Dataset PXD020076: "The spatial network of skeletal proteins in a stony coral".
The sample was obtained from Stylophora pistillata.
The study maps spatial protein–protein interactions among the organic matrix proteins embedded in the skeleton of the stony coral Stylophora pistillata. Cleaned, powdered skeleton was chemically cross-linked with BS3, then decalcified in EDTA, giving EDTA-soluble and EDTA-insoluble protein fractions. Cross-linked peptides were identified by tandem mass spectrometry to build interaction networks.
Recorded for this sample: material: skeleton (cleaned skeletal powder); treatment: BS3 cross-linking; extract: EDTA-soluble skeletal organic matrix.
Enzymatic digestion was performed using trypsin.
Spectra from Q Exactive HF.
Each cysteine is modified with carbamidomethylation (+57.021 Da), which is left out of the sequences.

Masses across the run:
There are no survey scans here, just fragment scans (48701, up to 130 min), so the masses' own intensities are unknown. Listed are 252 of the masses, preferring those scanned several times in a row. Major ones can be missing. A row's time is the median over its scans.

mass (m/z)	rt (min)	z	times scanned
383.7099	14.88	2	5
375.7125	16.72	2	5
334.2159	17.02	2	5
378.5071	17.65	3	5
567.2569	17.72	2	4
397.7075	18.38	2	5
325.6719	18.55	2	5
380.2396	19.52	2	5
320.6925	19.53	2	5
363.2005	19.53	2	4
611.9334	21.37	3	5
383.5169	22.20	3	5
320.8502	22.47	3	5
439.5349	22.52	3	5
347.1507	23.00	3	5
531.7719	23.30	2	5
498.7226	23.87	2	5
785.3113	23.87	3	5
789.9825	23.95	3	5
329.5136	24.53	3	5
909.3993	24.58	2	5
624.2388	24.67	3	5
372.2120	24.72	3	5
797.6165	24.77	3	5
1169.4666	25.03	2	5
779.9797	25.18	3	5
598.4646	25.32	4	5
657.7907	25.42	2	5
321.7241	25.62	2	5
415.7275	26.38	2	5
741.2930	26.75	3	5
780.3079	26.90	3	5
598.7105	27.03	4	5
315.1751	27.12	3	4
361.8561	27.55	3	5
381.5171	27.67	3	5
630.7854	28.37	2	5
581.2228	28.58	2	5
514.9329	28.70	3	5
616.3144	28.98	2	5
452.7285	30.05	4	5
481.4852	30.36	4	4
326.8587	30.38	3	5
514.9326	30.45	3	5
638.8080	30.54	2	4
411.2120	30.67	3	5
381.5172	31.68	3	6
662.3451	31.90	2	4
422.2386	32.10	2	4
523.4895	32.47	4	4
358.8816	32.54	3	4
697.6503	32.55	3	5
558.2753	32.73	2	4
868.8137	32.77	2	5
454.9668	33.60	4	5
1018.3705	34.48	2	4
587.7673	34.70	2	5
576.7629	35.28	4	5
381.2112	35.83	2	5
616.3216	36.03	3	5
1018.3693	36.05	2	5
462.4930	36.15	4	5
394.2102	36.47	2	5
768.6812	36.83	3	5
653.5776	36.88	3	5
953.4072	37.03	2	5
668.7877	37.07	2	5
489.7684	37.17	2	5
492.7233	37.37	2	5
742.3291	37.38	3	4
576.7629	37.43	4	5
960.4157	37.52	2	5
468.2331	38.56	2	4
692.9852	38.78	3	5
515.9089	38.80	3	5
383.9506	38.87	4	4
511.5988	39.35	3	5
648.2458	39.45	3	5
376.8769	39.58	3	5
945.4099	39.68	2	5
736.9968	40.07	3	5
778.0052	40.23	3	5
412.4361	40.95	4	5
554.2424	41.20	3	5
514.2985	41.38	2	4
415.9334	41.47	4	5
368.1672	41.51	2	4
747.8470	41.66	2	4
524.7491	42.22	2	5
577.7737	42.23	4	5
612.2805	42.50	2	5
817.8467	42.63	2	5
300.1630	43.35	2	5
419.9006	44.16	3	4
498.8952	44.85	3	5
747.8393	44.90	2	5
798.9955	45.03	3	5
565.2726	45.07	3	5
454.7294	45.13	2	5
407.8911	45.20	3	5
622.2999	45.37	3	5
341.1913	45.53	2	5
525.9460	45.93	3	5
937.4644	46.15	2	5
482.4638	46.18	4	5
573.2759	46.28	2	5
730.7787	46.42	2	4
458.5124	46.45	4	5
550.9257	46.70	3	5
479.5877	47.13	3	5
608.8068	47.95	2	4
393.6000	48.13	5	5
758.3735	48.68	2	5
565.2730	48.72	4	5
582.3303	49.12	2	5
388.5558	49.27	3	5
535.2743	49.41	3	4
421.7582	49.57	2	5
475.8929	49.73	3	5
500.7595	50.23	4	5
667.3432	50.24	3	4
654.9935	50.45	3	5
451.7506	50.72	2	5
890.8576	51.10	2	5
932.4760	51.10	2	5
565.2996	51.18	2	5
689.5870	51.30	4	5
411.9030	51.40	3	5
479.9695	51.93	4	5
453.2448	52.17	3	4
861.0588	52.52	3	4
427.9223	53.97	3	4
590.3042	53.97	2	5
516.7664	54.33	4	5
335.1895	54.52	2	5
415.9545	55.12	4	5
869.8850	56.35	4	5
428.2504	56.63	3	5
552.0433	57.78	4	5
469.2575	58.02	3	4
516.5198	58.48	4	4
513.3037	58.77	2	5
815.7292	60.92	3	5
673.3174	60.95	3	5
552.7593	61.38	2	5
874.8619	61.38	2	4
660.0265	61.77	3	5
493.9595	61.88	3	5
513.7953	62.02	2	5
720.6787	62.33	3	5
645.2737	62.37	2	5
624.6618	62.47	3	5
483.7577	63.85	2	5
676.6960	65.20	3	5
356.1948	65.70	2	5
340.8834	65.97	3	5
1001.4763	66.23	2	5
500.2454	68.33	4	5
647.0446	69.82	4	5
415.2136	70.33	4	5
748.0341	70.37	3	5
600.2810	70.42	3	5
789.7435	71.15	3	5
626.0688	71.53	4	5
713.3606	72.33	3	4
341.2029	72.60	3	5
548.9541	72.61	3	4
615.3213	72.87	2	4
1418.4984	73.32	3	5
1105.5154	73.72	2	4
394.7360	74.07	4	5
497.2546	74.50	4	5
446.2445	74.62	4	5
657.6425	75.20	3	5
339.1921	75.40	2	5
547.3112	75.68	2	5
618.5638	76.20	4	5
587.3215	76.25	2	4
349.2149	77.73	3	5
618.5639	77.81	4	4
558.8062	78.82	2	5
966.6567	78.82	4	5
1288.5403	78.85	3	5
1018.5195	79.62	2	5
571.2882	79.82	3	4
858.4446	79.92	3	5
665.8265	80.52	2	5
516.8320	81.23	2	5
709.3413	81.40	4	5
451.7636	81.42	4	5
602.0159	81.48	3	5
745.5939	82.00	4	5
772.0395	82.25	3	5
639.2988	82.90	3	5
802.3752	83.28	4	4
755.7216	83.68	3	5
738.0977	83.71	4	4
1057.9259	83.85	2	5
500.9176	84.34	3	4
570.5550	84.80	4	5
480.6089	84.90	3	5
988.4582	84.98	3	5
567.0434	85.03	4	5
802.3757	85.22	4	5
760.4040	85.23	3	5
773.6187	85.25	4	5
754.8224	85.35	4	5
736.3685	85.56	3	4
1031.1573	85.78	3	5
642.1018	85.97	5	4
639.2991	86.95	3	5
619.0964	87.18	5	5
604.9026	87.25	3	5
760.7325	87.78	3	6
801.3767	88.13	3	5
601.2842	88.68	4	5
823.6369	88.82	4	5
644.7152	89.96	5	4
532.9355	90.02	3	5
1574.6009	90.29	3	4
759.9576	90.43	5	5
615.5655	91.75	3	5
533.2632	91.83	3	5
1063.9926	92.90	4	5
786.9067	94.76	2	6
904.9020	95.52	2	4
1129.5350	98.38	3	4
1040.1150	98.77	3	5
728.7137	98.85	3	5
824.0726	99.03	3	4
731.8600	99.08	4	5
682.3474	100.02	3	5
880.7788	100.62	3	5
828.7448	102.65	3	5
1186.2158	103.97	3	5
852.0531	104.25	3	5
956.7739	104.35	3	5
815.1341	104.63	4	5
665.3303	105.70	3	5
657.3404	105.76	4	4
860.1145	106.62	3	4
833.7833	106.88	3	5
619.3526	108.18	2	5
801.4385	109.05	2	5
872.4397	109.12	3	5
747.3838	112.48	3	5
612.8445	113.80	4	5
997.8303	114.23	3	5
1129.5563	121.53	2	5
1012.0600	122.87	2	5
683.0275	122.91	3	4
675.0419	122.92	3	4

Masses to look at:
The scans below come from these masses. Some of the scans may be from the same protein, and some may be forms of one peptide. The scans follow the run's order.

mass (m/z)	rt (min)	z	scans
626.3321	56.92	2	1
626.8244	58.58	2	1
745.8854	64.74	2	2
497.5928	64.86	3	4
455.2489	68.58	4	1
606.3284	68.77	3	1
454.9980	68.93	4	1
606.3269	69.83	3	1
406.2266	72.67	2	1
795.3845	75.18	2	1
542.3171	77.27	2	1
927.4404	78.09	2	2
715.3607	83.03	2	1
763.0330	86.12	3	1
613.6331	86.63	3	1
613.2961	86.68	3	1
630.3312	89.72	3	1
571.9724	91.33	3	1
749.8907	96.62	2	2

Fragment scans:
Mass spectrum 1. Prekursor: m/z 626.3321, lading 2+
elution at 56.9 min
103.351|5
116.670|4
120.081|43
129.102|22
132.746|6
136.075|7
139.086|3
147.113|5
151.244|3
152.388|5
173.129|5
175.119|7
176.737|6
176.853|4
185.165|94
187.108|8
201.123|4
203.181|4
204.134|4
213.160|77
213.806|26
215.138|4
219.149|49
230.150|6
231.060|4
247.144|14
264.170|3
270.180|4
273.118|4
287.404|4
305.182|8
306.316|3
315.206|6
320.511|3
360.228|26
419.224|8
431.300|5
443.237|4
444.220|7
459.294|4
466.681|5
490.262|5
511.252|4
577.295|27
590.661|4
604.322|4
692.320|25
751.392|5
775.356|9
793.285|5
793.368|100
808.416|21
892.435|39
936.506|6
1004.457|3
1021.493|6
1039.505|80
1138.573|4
Identified fragments:
y1 147.113
y2 204.134
y3 305.182
y4 419.224
y5 490.262
y6 577.295
y7 692.320
y8 793.368
y9 892.435
y10 1039.505
y11 1138.573
b2 213.160
b3 360.228
b4 459.294
y1-H2O 129.102
y2-NH3 187.108
y8-H2O 775.356
y10-H2O 1021.493
y10-H2O++ 511.252
a2 185.165
a4 431.300
int. VT-CO 173.129
int. VT 201.123
int. VF-CO 219.149
int. VF 247.144
int. SAN 273.118
imm(F) 120.081
Shortlist:
#1 LVFVTDSANTGK - 0.99
Protein: Neurotrypsin (Prss12, A0A2B4RHJ3)

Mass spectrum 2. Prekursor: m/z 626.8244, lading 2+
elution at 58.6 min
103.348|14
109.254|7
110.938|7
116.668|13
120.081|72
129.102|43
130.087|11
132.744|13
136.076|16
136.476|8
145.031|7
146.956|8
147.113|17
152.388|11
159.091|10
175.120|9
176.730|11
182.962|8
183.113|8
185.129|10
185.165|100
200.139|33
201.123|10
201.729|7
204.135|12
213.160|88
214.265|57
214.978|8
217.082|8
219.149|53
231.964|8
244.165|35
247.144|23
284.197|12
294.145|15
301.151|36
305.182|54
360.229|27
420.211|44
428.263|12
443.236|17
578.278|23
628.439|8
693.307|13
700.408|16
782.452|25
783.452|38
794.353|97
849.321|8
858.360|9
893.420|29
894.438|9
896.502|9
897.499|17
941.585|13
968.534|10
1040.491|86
Relative to scan 1, the neutral mass is about 0.98 Da heavier. Recurring here: scan 1's b2, b3, y1, y2 and y3. Moved by the same mass: that scan's y4 to 420.211, y6 to 578.278, y7 to 693.307, y8 to 794.353, y9 to 893.420.
Identified fragments:
y1 147.113
y2 204.135
y3 305.182
y4 420.211
y6 578.278
y7 693.307
y8 794.353
y9 893.420
y10 1040.491
b2 213.160
b3 360.229
y1-H2O 129.102
y1-NH3 130.087
a2 185.165
int. VT-H2O 183.113
int. VT 201.123
int. TD 217.082
int. VF-CO 219.149
int. VF 247.144
imm(F) 120.081
Shortlist:
#1 LVFVTDSAN(deam)TGK - 0.99
Protein: Neurotrypsin (Prss12, A0A2B4RHJ3)

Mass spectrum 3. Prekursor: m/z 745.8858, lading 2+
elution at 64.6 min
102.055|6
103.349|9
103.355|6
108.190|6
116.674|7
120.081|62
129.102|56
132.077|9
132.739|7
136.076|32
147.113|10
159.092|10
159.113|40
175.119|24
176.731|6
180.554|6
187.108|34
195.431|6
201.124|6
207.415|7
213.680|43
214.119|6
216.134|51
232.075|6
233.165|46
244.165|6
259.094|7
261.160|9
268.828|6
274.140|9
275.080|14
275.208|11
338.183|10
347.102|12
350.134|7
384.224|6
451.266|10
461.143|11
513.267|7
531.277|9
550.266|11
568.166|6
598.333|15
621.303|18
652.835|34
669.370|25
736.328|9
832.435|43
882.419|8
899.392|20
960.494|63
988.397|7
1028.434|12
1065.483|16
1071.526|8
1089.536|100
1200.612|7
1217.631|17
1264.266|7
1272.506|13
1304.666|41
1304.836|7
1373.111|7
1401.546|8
Identified fragments:
y1 175.119
y2 338.183
y3 451.266
y4 598.333
y5 669.370
y6 832.435
y7 960.494
y8 1089.536
y9 1217.631
y10 1304.666
y10++ 652.835
b2 187.108
b3 274.140
b5 531.277
y8-H2O 1071.526
y9-NH3 1200.612
b4-H2O 384.224
b5-H2O 513.267
a2 159.113
int. SK 216.134
int. FL-CO 233.165
int. FL 261.160
imm(E) 102.055
imm(F) 120.081
imm(Y) 136.076
Shortlist:
#1 SVSKEQYAFLYR - 0.99
Protein: Deoxyribonuclease gamma (DNASE1L3, A0A2B4STH0)

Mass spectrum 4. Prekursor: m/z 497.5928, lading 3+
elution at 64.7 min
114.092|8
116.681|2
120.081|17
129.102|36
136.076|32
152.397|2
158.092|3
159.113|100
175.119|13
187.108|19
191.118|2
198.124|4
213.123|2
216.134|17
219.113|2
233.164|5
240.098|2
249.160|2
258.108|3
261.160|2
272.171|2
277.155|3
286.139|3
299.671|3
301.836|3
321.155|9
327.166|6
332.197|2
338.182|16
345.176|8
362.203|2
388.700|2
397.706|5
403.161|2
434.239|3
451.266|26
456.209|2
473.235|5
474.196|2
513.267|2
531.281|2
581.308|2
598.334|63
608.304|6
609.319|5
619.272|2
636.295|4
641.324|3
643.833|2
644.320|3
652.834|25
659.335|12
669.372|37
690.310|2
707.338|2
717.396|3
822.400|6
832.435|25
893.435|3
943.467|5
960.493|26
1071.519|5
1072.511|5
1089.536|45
Same neutral mass as scan 3, in a different charge state and at about the same time. The peaks in common include scan 3's y2, y3, y4, y5, y6, y7, y8 and y10++.
Identified fragments:
y1 175.119
y2 338.182
y3 451.266
y4 598.334
y4++ 299.671
y5 669.372
y6 832.435
y7 960.493
y8 1089.536
y9++ 609.319
y10++ 652.834
b2 187.108
b5 531.281
b6 659.335
b7 822.400
b8 893.435
y1-NH3 158.092
y2-NH3 321.155
y3-NH3 434.239
y4-NH3 581.308
y7-NH3 943.467
y8-H2O 1071.519
y8-NH3 1072.511
y10-H2O++ 643.833
y10-NH3++ 644.320
b5-H2O 513.267
b6-H2O 641.324
a2 159.113
int. AF-CO 191.118
int. SK-H2O 198.124
int. SK 216.134
int. AF 219.113
int. FL-CO 233.164
int. EQ-H2O 240.098
int. LY-CO 249.160
int. EQ 258.108
int. FL 261.160
int. LY 277.155
int. SKE-H2O 327.166
int. AFL 332.197
int. SKE 345.176
int. SKEQ 473.235
imm(F) 120.081
imm(Y) 136.076
Shortlist:
#1 SVSKEQYAFLYR - 0.99
Protein: Deoxyribonuclease gamma (DNASE1L3, A0A2B4STH0)

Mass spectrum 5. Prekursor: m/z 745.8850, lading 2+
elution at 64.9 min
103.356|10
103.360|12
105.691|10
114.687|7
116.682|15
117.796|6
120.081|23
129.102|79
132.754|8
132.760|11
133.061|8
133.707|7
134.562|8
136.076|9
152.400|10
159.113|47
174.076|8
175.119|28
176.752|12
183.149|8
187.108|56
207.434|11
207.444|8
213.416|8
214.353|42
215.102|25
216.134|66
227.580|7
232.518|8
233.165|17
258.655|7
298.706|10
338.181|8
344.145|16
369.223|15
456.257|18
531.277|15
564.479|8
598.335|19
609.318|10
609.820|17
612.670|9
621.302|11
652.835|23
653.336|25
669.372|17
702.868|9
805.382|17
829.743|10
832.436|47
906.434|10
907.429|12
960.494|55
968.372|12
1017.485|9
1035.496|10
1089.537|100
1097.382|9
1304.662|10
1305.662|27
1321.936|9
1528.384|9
Same neutral mass as scan 4, in a different charge state and at about the same time. Recurring here: scan 4's y2, y4, y5, y6, y7, y8, y9++ and y10++.
Identified fragments:
y1 175.119
y2 338.181
y4 598.335
y5 669.372
y6 832.436
y7 960.494
y8 1089.537
y9++ 609.318
y10 1304.662
y10++ 652.835
b2 187.108
b5 531.277
a2 159.113
int. SK 216.134
imm(F) 120.081
imm(Y) 136.076
y10++ M+1 653.336
Shortlist:
#1 SVSKEQYAFLYR - 0.99
Protein: Deoxyribonuclease gamma (DNASE1L3, A0A2B4STH0)

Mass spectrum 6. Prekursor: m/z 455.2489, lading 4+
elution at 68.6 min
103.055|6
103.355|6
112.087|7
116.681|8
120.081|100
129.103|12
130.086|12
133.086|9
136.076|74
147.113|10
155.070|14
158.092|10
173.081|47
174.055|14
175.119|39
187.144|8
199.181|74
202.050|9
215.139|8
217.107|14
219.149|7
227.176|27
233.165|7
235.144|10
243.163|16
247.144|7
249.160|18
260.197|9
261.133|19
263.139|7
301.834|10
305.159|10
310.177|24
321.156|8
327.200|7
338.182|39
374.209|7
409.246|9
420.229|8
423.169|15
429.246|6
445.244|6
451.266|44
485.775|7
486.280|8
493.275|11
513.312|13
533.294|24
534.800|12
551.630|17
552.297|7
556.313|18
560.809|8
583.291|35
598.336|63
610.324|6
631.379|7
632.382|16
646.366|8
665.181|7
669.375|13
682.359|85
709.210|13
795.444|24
Identified fragments:
y1 175.119
y2 338.182
y3 451.266
y4 598.336
y5 669.375
b5 513.312
b8++ 429.246
b9++ 493.275
b11++ 610.324
y1-NH3 158.092
y2-NH3 321.156
imm(R-NH3) 112.087
imm(F) 120.081
imm(Y) 136.076
Shortlist:
#1 LGRSVSKEQYAFLYR selected as M+1 - 0.99
Protein: Deoxyribonuclease gamma (DNASE1L3, A0A2B4STH0)

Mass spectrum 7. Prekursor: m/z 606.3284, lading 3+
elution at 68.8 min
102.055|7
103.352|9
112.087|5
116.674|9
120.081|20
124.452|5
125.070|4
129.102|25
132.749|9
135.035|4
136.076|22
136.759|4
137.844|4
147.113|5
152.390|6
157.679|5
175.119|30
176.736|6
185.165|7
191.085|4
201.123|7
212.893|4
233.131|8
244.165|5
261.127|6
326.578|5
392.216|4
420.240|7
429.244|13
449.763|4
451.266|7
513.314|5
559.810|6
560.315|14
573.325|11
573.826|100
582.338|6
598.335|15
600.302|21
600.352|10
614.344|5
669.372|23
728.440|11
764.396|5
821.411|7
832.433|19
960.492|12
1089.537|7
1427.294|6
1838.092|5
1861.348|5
Relative to scan 3, this peptide measures about 326.21 Da heavier. Shared peaks include that scan's y1, y3, y4, y5, y6, y7 and y8. Moved by the same mass: that scan's b2 to 513.314 (b5 here).
Identified fragments:
y1 175.119
y3 451.266
y4 598.335
y5 669.372
y6 832.433
y7 960.492
y8 1089.537
b5 513.314
b7 728.440
b8++ 429.244
b6-H2O 582.338
b8-H2O++ 420.240
imm(E) 102.055
imm(R-NH3) 112.087
imm(F) 120.081
imm(Y) 136.076
Shortlist:
#1 LGRSVSKEQYAFLYR - 0.99
Protein: Deoxyribonuclease gamma (DNASE1L3, A0A2B4STH0)

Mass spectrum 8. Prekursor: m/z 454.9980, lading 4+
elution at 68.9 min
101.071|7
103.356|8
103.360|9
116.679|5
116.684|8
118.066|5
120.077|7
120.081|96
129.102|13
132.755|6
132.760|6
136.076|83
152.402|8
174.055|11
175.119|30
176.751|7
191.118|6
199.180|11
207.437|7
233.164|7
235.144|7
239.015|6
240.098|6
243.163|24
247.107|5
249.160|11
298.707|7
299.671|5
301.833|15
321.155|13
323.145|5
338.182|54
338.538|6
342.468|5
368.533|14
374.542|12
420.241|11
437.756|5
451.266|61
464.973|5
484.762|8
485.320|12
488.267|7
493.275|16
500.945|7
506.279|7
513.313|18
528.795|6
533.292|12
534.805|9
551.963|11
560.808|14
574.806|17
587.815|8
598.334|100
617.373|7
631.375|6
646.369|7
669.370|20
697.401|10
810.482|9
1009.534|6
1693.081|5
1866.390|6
The same neutral mass as scan 7, in a different charge state and at about the same time. Recurring here: scan 7's b5, y1, y3, y4 and y5.
Identified fragments:
y1 175.119
y2 338.182
y3 451.266
y4 598.334
y4++ 299.671
y5 669.370
b5 513.313
b9++ 493.275
b10++ 574.806
y2-NH3 321.155
b8-H2O++ 420.241
b9-NH3++ 484.762
a5 485.320
imm(Q) 101.071
imm(F) 120.081
imm(Y) 136.076
Shortlist:
#1 LGRSVSKEQYAFLYR - 0.99
Protein: Deoxyribonuclease gamma (DNASE1L3, A0A2B4STH0)

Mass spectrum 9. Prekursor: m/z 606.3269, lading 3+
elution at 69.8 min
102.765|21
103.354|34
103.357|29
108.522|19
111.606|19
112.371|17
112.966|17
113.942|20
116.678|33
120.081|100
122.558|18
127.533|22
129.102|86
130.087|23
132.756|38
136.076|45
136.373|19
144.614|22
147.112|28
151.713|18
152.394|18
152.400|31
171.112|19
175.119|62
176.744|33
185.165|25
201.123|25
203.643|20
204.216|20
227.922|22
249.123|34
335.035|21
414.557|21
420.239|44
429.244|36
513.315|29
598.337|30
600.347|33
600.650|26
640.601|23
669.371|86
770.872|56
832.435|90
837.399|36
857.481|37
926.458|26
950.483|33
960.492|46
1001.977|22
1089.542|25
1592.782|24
The same neutral mass as scan 8, at another charge. Recurring here: that scan's b5, y1, y4 and y5.
Identified fragments:
y1 175.119
y4 598.337
y5 669.371
y6 832.435
y7 960.492
y8 1089.542
b2 171.112
b5 513.315
b6 600.347
b8 857.481
b8++ 429.244
b8-H2O++ 420.239
prec-NH3+++ 600.650
imm(F) 120.081
imm(Y) 136.076
Shortlist:
#1 LGRSVSKEQYAFLYR - 0.99
Protein: Deoxyribonuclease gamma (DNASE1L3, A0A2B4STH0)

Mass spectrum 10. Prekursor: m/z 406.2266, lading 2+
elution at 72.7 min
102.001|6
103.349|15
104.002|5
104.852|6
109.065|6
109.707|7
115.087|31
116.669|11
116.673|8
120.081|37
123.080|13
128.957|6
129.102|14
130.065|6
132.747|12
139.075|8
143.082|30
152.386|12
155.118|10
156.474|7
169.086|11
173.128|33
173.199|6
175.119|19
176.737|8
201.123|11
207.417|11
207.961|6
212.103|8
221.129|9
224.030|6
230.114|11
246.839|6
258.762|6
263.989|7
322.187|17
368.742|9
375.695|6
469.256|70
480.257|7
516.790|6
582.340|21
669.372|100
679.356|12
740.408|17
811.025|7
Identified fragments:
y1 175.119
y2 322.187
y3 469.256
y4 582.340
y5 669.372
y6 740.408
b2 143.082
b3 230.114
b3-H2O 212.103
a2 115.087
int. SL-CO 173.128
int. SL 201.123
imm(F) 120.081
Shortlist:
#1 AASLFFR - 0.99
Protein: Contactin-associated protein-like 5 (CNTNAP5, A0A2B4SS00)

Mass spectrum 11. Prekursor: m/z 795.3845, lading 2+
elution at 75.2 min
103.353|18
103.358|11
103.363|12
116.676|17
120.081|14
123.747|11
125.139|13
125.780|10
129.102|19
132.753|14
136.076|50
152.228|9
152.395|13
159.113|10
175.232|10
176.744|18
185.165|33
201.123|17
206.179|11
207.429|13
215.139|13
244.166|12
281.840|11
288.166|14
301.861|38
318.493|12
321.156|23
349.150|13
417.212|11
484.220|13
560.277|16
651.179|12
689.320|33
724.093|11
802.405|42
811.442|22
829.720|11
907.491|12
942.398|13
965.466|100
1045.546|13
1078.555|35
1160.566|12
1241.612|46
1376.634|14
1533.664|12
Identified fragments:
y2 288.166
y5 560.277
y6 689.320
y7 802.405
y8 965.466
y9 1078.555
y10 1241.612
b4 349.150
a4 321.156
imm(Y) 136.076
Shortlist:
#1 GAGYYLYIEASNP(ox)R - 0.75
Protein: Neurotrypsin (Prss12, A0A2B4RHJ3), if the peptide is right

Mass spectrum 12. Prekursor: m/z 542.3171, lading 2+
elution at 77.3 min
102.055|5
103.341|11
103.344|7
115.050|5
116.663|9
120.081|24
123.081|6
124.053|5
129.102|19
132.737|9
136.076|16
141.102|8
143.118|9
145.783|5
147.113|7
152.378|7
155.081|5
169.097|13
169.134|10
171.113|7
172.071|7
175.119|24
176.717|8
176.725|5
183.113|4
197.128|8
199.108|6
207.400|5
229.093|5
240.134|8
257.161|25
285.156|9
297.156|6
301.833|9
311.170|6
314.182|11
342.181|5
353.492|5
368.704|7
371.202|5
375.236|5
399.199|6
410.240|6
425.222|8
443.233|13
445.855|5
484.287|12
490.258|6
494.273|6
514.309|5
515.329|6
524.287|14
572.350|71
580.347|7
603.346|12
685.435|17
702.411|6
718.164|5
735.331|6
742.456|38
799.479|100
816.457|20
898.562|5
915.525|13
Identified fragments:
y1 175.119
y5 515.329
y6 572.350
y7 685.435
y8 742.456
y9 799.479
b2 115.050
b3 172.071
b4 285.156
b5 342.181
b6 399.199
b7-H2O 494.273
a4 257.161
a5 314.182
a6 371.202
Shortlist:
#1 GGGLGGLGGGIIR - 0.99
Protein: Contactin-associated protein-like 5 (CNTNAP5, A0A2B4SS00)

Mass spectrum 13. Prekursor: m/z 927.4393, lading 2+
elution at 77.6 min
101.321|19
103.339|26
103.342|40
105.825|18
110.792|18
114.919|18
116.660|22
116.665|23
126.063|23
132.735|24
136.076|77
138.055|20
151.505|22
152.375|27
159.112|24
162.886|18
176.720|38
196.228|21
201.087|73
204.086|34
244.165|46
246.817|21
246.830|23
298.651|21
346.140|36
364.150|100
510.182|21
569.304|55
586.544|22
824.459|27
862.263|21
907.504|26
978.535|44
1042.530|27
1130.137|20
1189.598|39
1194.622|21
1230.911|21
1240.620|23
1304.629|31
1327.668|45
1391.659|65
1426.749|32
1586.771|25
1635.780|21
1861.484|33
Identified fragments:
y2 244.165
y5 569.304
y8 824.459
y10 1042.530
y11 1189.598
y12 1304.629
y13 1391.659
b2 201.087
b3 364.150
y9-CH4SO 907.504
y10-CH4SO 978.535
y13-CH4SO 1327.668
y15-H2O 1635.780
b3-H2O 346.140
imm(Y) 136.076
Shortlist:
#1 EAYVSDFAM(ox)AAIHTSPK - 0.99
Protein: Deoxyribonuclease gamma (DNASE1L3, A0A2B4STH0)

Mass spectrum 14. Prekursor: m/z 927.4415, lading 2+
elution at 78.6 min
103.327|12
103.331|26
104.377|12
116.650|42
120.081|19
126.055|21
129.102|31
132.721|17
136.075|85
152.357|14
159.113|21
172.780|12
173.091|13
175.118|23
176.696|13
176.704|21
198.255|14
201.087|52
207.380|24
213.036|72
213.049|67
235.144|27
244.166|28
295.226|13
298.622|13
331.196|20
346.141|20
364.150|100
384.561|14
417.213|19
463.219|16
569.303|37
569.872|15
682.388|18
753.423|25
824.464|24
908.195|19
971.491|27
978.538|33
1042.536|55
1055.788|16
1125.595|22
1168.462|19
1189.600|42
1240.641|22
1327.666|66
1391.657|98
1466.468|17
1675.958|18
The same precursor as scan 13. Shared peaks include that scan's b2, b3, y2, y5, y8, y10, y11 and y13.
Identified fragments:
y2 244.166
y3 331.196
y5 569.303
y6 682.388
y7 753.423
y8 824.464
y9 971.491
y10 1042.536
y11 1189.600
y13 1391.657
b2 201.087
b3 364.150
b4 463.219
y1-H2O 129.102
y10-CH4SO 978.538
y13-CH4SO 1327.666
b3-H2O 346.141
a2 173.091
imm(F) 120.081
imm(Y) 136.075
Shortlist:
#1 EAYVSDFAM(ox)AAIHTSPK - 0.99
Protein: Deoxyribonuclease gamma (DNASE1L3, A0A2B4STH0)

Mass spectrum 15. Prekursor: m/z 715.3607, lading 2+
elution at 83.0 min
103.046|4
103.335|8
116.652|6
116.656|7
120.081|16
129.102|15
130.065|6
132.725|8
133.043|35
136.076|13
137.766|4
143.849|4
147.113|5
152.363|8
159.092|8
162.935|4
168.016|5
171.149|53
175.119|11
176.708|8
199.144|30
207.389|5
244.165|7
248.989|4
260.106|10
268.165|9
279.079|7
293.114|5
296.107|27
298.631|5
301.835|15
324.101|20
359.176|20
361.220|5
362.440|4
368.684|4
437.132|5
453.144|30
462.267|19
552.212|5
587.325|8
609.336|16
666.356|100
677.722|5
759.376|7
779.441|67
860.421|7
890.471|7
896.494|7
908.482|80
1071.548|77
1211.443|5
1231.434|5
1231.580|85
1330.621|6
Identified fragments:
y1 175.119
y3 361.220
y4 462.267
y5 609.336
y6 666.356
y7 779.441
y8 908.482
y9 1071.548
y10 1231.580
b2 199.144
b3 359.176
y8-H2O 890.471
a2 171.149
int. VC 260.106
int. YE 293.114
int. CY-CO 296.107
int. CY 324.101
int. CYE 453.144
int. VCYE 552.212
imm(F) 120.081
imm(C(cam)) 133.043
imm(Y) 136.076
Shortlist:
#1 VVCYELGFTSVR - 0.99
Protein: Neurotrypsin (Prss12, A0A2B4RHJ3)

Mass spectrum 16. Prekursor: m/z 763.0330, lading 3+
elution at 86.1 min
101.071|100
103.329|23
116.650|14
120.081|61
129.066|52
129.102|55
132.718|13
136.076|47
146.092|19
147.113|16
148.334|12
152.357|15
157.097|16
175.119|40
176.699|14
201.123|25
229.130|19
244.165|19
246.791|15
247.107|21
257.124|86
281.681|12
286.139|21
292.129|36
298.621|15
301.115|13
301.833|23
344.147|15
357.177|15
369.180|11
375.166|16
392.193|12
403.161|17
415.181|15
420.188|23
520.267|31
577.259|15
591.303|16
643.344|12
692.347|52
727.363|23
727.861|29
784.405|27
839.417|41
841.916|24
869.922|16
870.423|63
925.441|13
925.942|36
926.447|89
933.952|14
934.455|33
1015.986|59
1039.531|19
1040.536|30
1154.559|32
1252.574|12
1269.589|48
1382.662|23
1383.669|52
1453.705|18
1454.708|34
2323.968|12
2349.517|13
Identified fragments:
y1 175.119
y4 520.267
y5 591.303
y6 692.347
y7 839.417
y8 926.447
y9 1039.531
y10 1154.559
y11 1269.589
y12 1382.662
y13 1453.705
y13++ 727.363
y16++ 869.922
y17++ 933.952
b2 129.066
b3 257.124
b4 420.188
y11-NH3 1252.574
y17-NH3++ 925.441
b4-NH3 403.161
a2 101.071
a3 229.130
a4 392.193
int. IS 201.123
int. GDI 286.139
int. QY 292.129
int. QGD 301.115
int. LDD 344.147
int. GDIA 357.177
int. ALDD 415.181
imm(F) 120.081
imm(Y) 136.076
y13++ M+1 727.861
y16++ M+1 870.423
y17-NH3++ M+1 925.942
y17++ M+1 934.455
y9 M+1 1040.536
y12 M+1 1383.669
y13 M+1 1454.708
Shortlist:
#1 GAQYQGDIALDDISFTAGCKR selected as M+1 - 0.99
Protein: Neurotrypsin (Prss12, A0A2B4RHJ3)

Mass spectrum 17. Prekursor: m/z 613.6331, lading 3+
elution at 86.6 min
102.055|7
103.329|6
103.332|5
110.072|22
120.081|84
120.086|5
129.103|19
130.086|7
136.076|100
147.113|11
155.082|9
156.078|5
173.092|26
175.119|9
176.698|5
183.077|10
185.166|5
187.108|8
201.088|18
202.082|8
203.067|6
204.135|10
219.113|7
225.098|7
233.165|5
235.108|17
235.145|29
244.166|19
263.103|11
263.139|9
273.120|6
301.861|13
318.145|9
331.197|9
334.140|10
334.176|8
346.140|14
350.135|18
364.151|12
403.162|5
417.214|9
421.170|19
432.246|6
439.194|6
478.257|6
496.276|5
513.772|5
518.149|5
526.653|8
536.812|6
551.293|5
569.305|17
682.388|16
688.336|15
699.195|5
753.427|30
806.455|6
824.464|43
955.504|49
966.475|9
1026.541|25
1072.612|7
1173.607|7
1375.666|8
Identified fragments:
y1 147.113
y2 244.166
y3 331.197
y4 432.246
y5 569.305
y6 682.388
y7 753.427
y8 824.464
y9 955.504
y9++ 478.257
y10 1026.541
y10++ 513.772
y11 1173.607
y13 1375.666
y13++ 688.336
b2 201.088
b3 364.151
y1-H2O 129.103
y1-NH3 130.086
y5-H2O 551.293
y8-H2O 806.455
b2-H2O 183.077
b3-H2O 346.140
a1 102.055
a2 173.092
int. VS 187.108
int. SD 203.067
int. FA 219.113
int. AY 235.108
int. YV-CO 235.145
int. DF 263.103
int. YV 263.139
int. DFA 334.140
int. AYV 334.176
int. SDF 350.135
int. SDFA 421.170
imm(H) 110.072
imm(F) 120.081
imm(Y) 136.076
Shortlist:
#1 EAYVSDFAMAAIHTSPK selected as M+1 - 0.99
Protein: Deoxyribonuclease gamma (DNASE1L3, A0A2B4STH0)

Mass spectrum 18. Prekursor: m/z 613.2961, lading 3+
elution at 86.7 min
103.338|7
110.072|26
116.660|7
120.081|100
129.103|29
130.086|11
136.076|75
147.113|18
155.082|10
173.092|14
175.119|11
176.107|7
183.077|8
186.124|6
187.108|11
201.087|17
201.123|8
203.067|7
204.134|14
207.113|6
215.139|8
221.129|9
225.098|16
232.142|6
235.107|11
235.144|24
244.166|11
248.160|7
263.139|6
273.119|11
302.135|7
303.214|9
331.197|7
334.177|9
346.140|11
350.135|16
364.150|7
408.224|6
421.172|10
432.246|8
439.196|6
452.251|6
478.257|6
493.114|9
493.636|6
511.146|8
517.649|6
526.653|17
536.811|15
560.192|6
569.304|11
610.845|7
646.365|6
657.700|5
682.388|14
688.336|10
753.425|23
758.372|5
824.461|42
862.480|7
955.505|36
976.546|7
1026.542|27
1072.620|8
Relative to scan 13, the neutral mass is about 16.00 Da lighter. The peaks in common include that scan's b2, b3, y2, y5 and y8. Shifted by that mass: that scan's y10 to 1026.542.
Identified fragments:
y1 147.113
y2 244.166
y3 331.197
y4 432.246
y5 569.304
y6 682.388
y7 753.425
y8 824.461
y9 955.505
y9++ 478.257
y10 1026.542
y13++ 688.336
b2 201.087
b3 364.150
y1-H2O 129.103
y1-NH3 130.086
b2-H2O 183.077
b3-H2O 346.140
a2 173.092
int. VS 187.108
int. SD 203.067
int. AY-CO 207.113
int. AY 235.107
int. YV-CO 235.144
int. YV 263.139
int. VSD 302.135
int. AYV 334.177
int. SDF 350.135
int. SDFA 421.172
imm(H) 110.072
imm(F) 120.081
imm(Y) 136.076
Shortlist:
#1 EAYVSDFAMAAIHTSPK - 0.99
Protein: Deoxyribonuclease gamma (DNASE1L3, A0A2B4STH0)

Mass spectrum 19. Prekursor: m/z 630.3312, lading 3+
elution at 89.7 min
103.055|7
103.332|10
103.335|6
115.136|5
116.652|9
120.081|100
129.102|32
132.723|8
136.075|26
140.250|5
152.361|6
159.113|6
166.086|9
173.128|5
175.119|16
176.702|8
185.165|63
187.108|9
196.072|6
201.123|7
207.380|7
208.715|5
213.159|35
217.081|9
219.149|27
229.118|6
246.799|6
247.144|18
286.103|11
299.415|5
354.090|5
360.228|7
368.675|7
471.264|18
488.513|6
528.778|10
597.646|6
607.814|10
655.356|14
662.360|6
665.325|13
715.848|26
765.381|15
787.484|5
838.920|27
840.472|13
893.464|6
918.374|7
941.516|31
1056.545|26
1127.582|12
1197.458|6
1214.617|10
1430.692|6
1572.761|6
Compared with scan 2, this peptide measures about 636.34 Da heavier. Shared peaks include that scan's b2 and b3. Moved by the same mass: scan 2's y2 to 840.472 (y7 here), y3 to 941.516 (y8 here), y4 to 1056.545 (y9 here), y6 to 1214.617 (y11 here), y8 to 1430.692 (y13 here).
Identified fragments:
y1 175.119
y5 655.356
y7 840.472
y8 941.516
y8++ 471.264
y9 1056.545
y9++ 528.778
y10 1127.582
y11 1214.617
y11++ 607.814
y12++ 665.325
y13 1430.692
y13++ 715.848
y14++ 765.381
y15++ 838.920
b2 213.159
b3 360.228
a2 185.165
int. VT-CO 173.128
int. VT 201.123
int. TD 217.081
int. VF-CO 219.149
int. VF 247.144
imm(F) 120.081
imm(Y) 136.075
Shortlist:
#1 LVFVTDSAN(deam)TGKGFYLR - 0.99
Protein: Neurotrypsin (Prss12, A0A2B4RHJ3)

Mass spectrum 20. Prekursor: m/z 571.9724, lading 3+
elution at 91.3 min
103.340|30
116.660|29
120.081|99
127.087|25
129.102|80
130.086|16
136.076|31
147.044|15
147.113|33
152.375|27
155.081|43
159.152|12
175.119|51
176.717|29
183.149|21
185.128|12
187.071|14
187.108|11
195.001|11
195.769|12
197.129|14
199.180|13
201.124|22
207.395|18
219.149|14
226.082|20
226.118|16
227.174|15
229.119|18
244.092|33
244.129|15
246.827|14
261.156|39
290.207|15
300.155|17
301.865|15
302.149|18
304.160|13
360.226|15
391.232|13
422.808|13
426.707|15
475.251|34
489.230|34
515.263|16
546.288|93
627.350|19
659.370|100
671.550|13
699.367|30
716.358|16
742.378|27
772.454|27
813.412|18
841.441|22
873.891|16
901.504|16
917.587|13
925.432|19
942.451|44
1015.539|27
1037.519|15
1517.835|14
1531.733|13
Identified fragments:
y1 147.113
y2 261.156
y3 360.226
y4 475.251
y5 546.288
y6 659.370
y7 772.454
y8 901.504
y9 1015.539
b5 489.230
b7 699.367
b8 813.412
b9 942.451
y1-H2O 129.102
y1-NH3 130.086
y2-NH3 244.129
b9-NH3 925.432
b10-H2O 1037.519
int. LAD 300.155
Shortlist:
#1 SKSD(me)GPINELLADVNK - 0.75
#2 SK(me)SDGPINELLADVNK - 0.15
Protein: Deoxyribonuclease gamma (DNASE1L3, A0A2B4STH0)

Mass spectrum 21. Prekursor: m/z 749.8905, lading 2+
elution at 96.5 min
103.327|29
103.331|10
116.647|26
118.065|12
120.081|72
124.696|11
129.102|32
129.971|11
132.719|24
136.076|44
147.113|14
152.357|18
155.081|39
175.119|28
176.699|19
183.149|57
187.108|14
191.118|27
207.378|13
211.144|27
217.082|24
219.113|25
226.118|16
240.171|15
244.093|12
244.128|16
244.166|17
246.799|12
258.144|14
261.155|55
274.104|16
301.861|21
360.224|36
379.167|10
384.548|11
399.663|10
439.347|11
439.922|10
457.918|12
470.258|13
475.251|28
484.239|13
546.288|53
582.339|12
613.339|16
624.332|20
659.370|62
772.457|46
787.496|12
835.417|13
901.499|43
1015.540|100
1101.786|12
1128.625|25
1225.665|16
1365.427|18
Identified fragments: -
Shortlist: unknown

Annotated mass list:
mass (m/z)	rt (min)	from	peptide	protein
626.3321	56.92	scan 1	LVFVTDSANTGK	Prss12
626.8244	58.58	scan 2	LVFVTDSAN(deam)TGK	Prss12
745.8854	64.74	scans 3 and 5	SVSKEQYAFLYR	DNASE1L3
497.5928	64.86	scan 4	SVSKEQYAFLYR	DNASE1L3
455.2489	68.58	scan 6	LGRSVSKEQYAFLYR selected as M+1	DNASE1L3
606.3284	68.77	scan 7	LGRSVSKEQYAFLYR	DNASE1L3
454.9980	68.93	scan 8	LGRSVSKEQYAFLYR	DNASE1L3
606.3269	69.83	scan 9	LGRSVSKEQYAFLYR	DNASE1L3
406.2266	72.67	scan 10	AASLFFR	CNTNAP5
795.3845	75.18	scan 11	GAGYYLYIEASNP(ox)R (uncertain)	Prss12, if the peptide is right
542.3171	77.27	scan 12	GGGLGGLGGGIIR	CNTNAP5
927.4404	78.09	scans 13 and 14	EAYVSDFAM(ox)AAIHTSPK	DNASE1L3
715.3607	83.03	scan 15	VVCYELGFTSVR	Prss12
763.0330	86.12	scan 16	GAQYQGDIALDDISFTAGCKR selected as M+1	Prss12
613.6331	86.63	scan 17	EAYVSDFAMAAIHTSPK selected as M+1	DNASE1L3
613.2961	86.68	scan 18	EAYVSDFAMAAIHTSPK	DNASE1L3
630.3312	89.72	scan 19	LVFVTDSAN(deam)TGKGFYLR	Prss12
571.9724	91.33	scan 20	SKSD(me)GPINELLADVNK (site uncertain)	DNASE1L3
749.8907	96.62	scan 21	unlabelled	-

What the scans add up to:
- Scans 1, 2, 15, 16 and 19: 4 peptides of Neurotrypsin (Prss12, A0A2B4RHJ3). These scans cover residues 288-308, 1103-1114 and 1530-1546 of its 1908 residues. Scan 11 may belong here too.
- Scans 3, 4, 5, 6, 7, 8, 9, 13, 14, 17, 18 and 20: 4 peptides of Deoxyribonuclease gamma (DNASE1L3, A0A2B4STH0). These scans cover residues 120-135, 151-165 and 197-213 of its 495 residues.
- Scans 10 and 12: 2 peptides of Contactin-associated protein-like 5 (CNTNAP5, A0A2B4SS00). These scans cover residues 1877-1889 and 3352-3358 of its 4776 residues.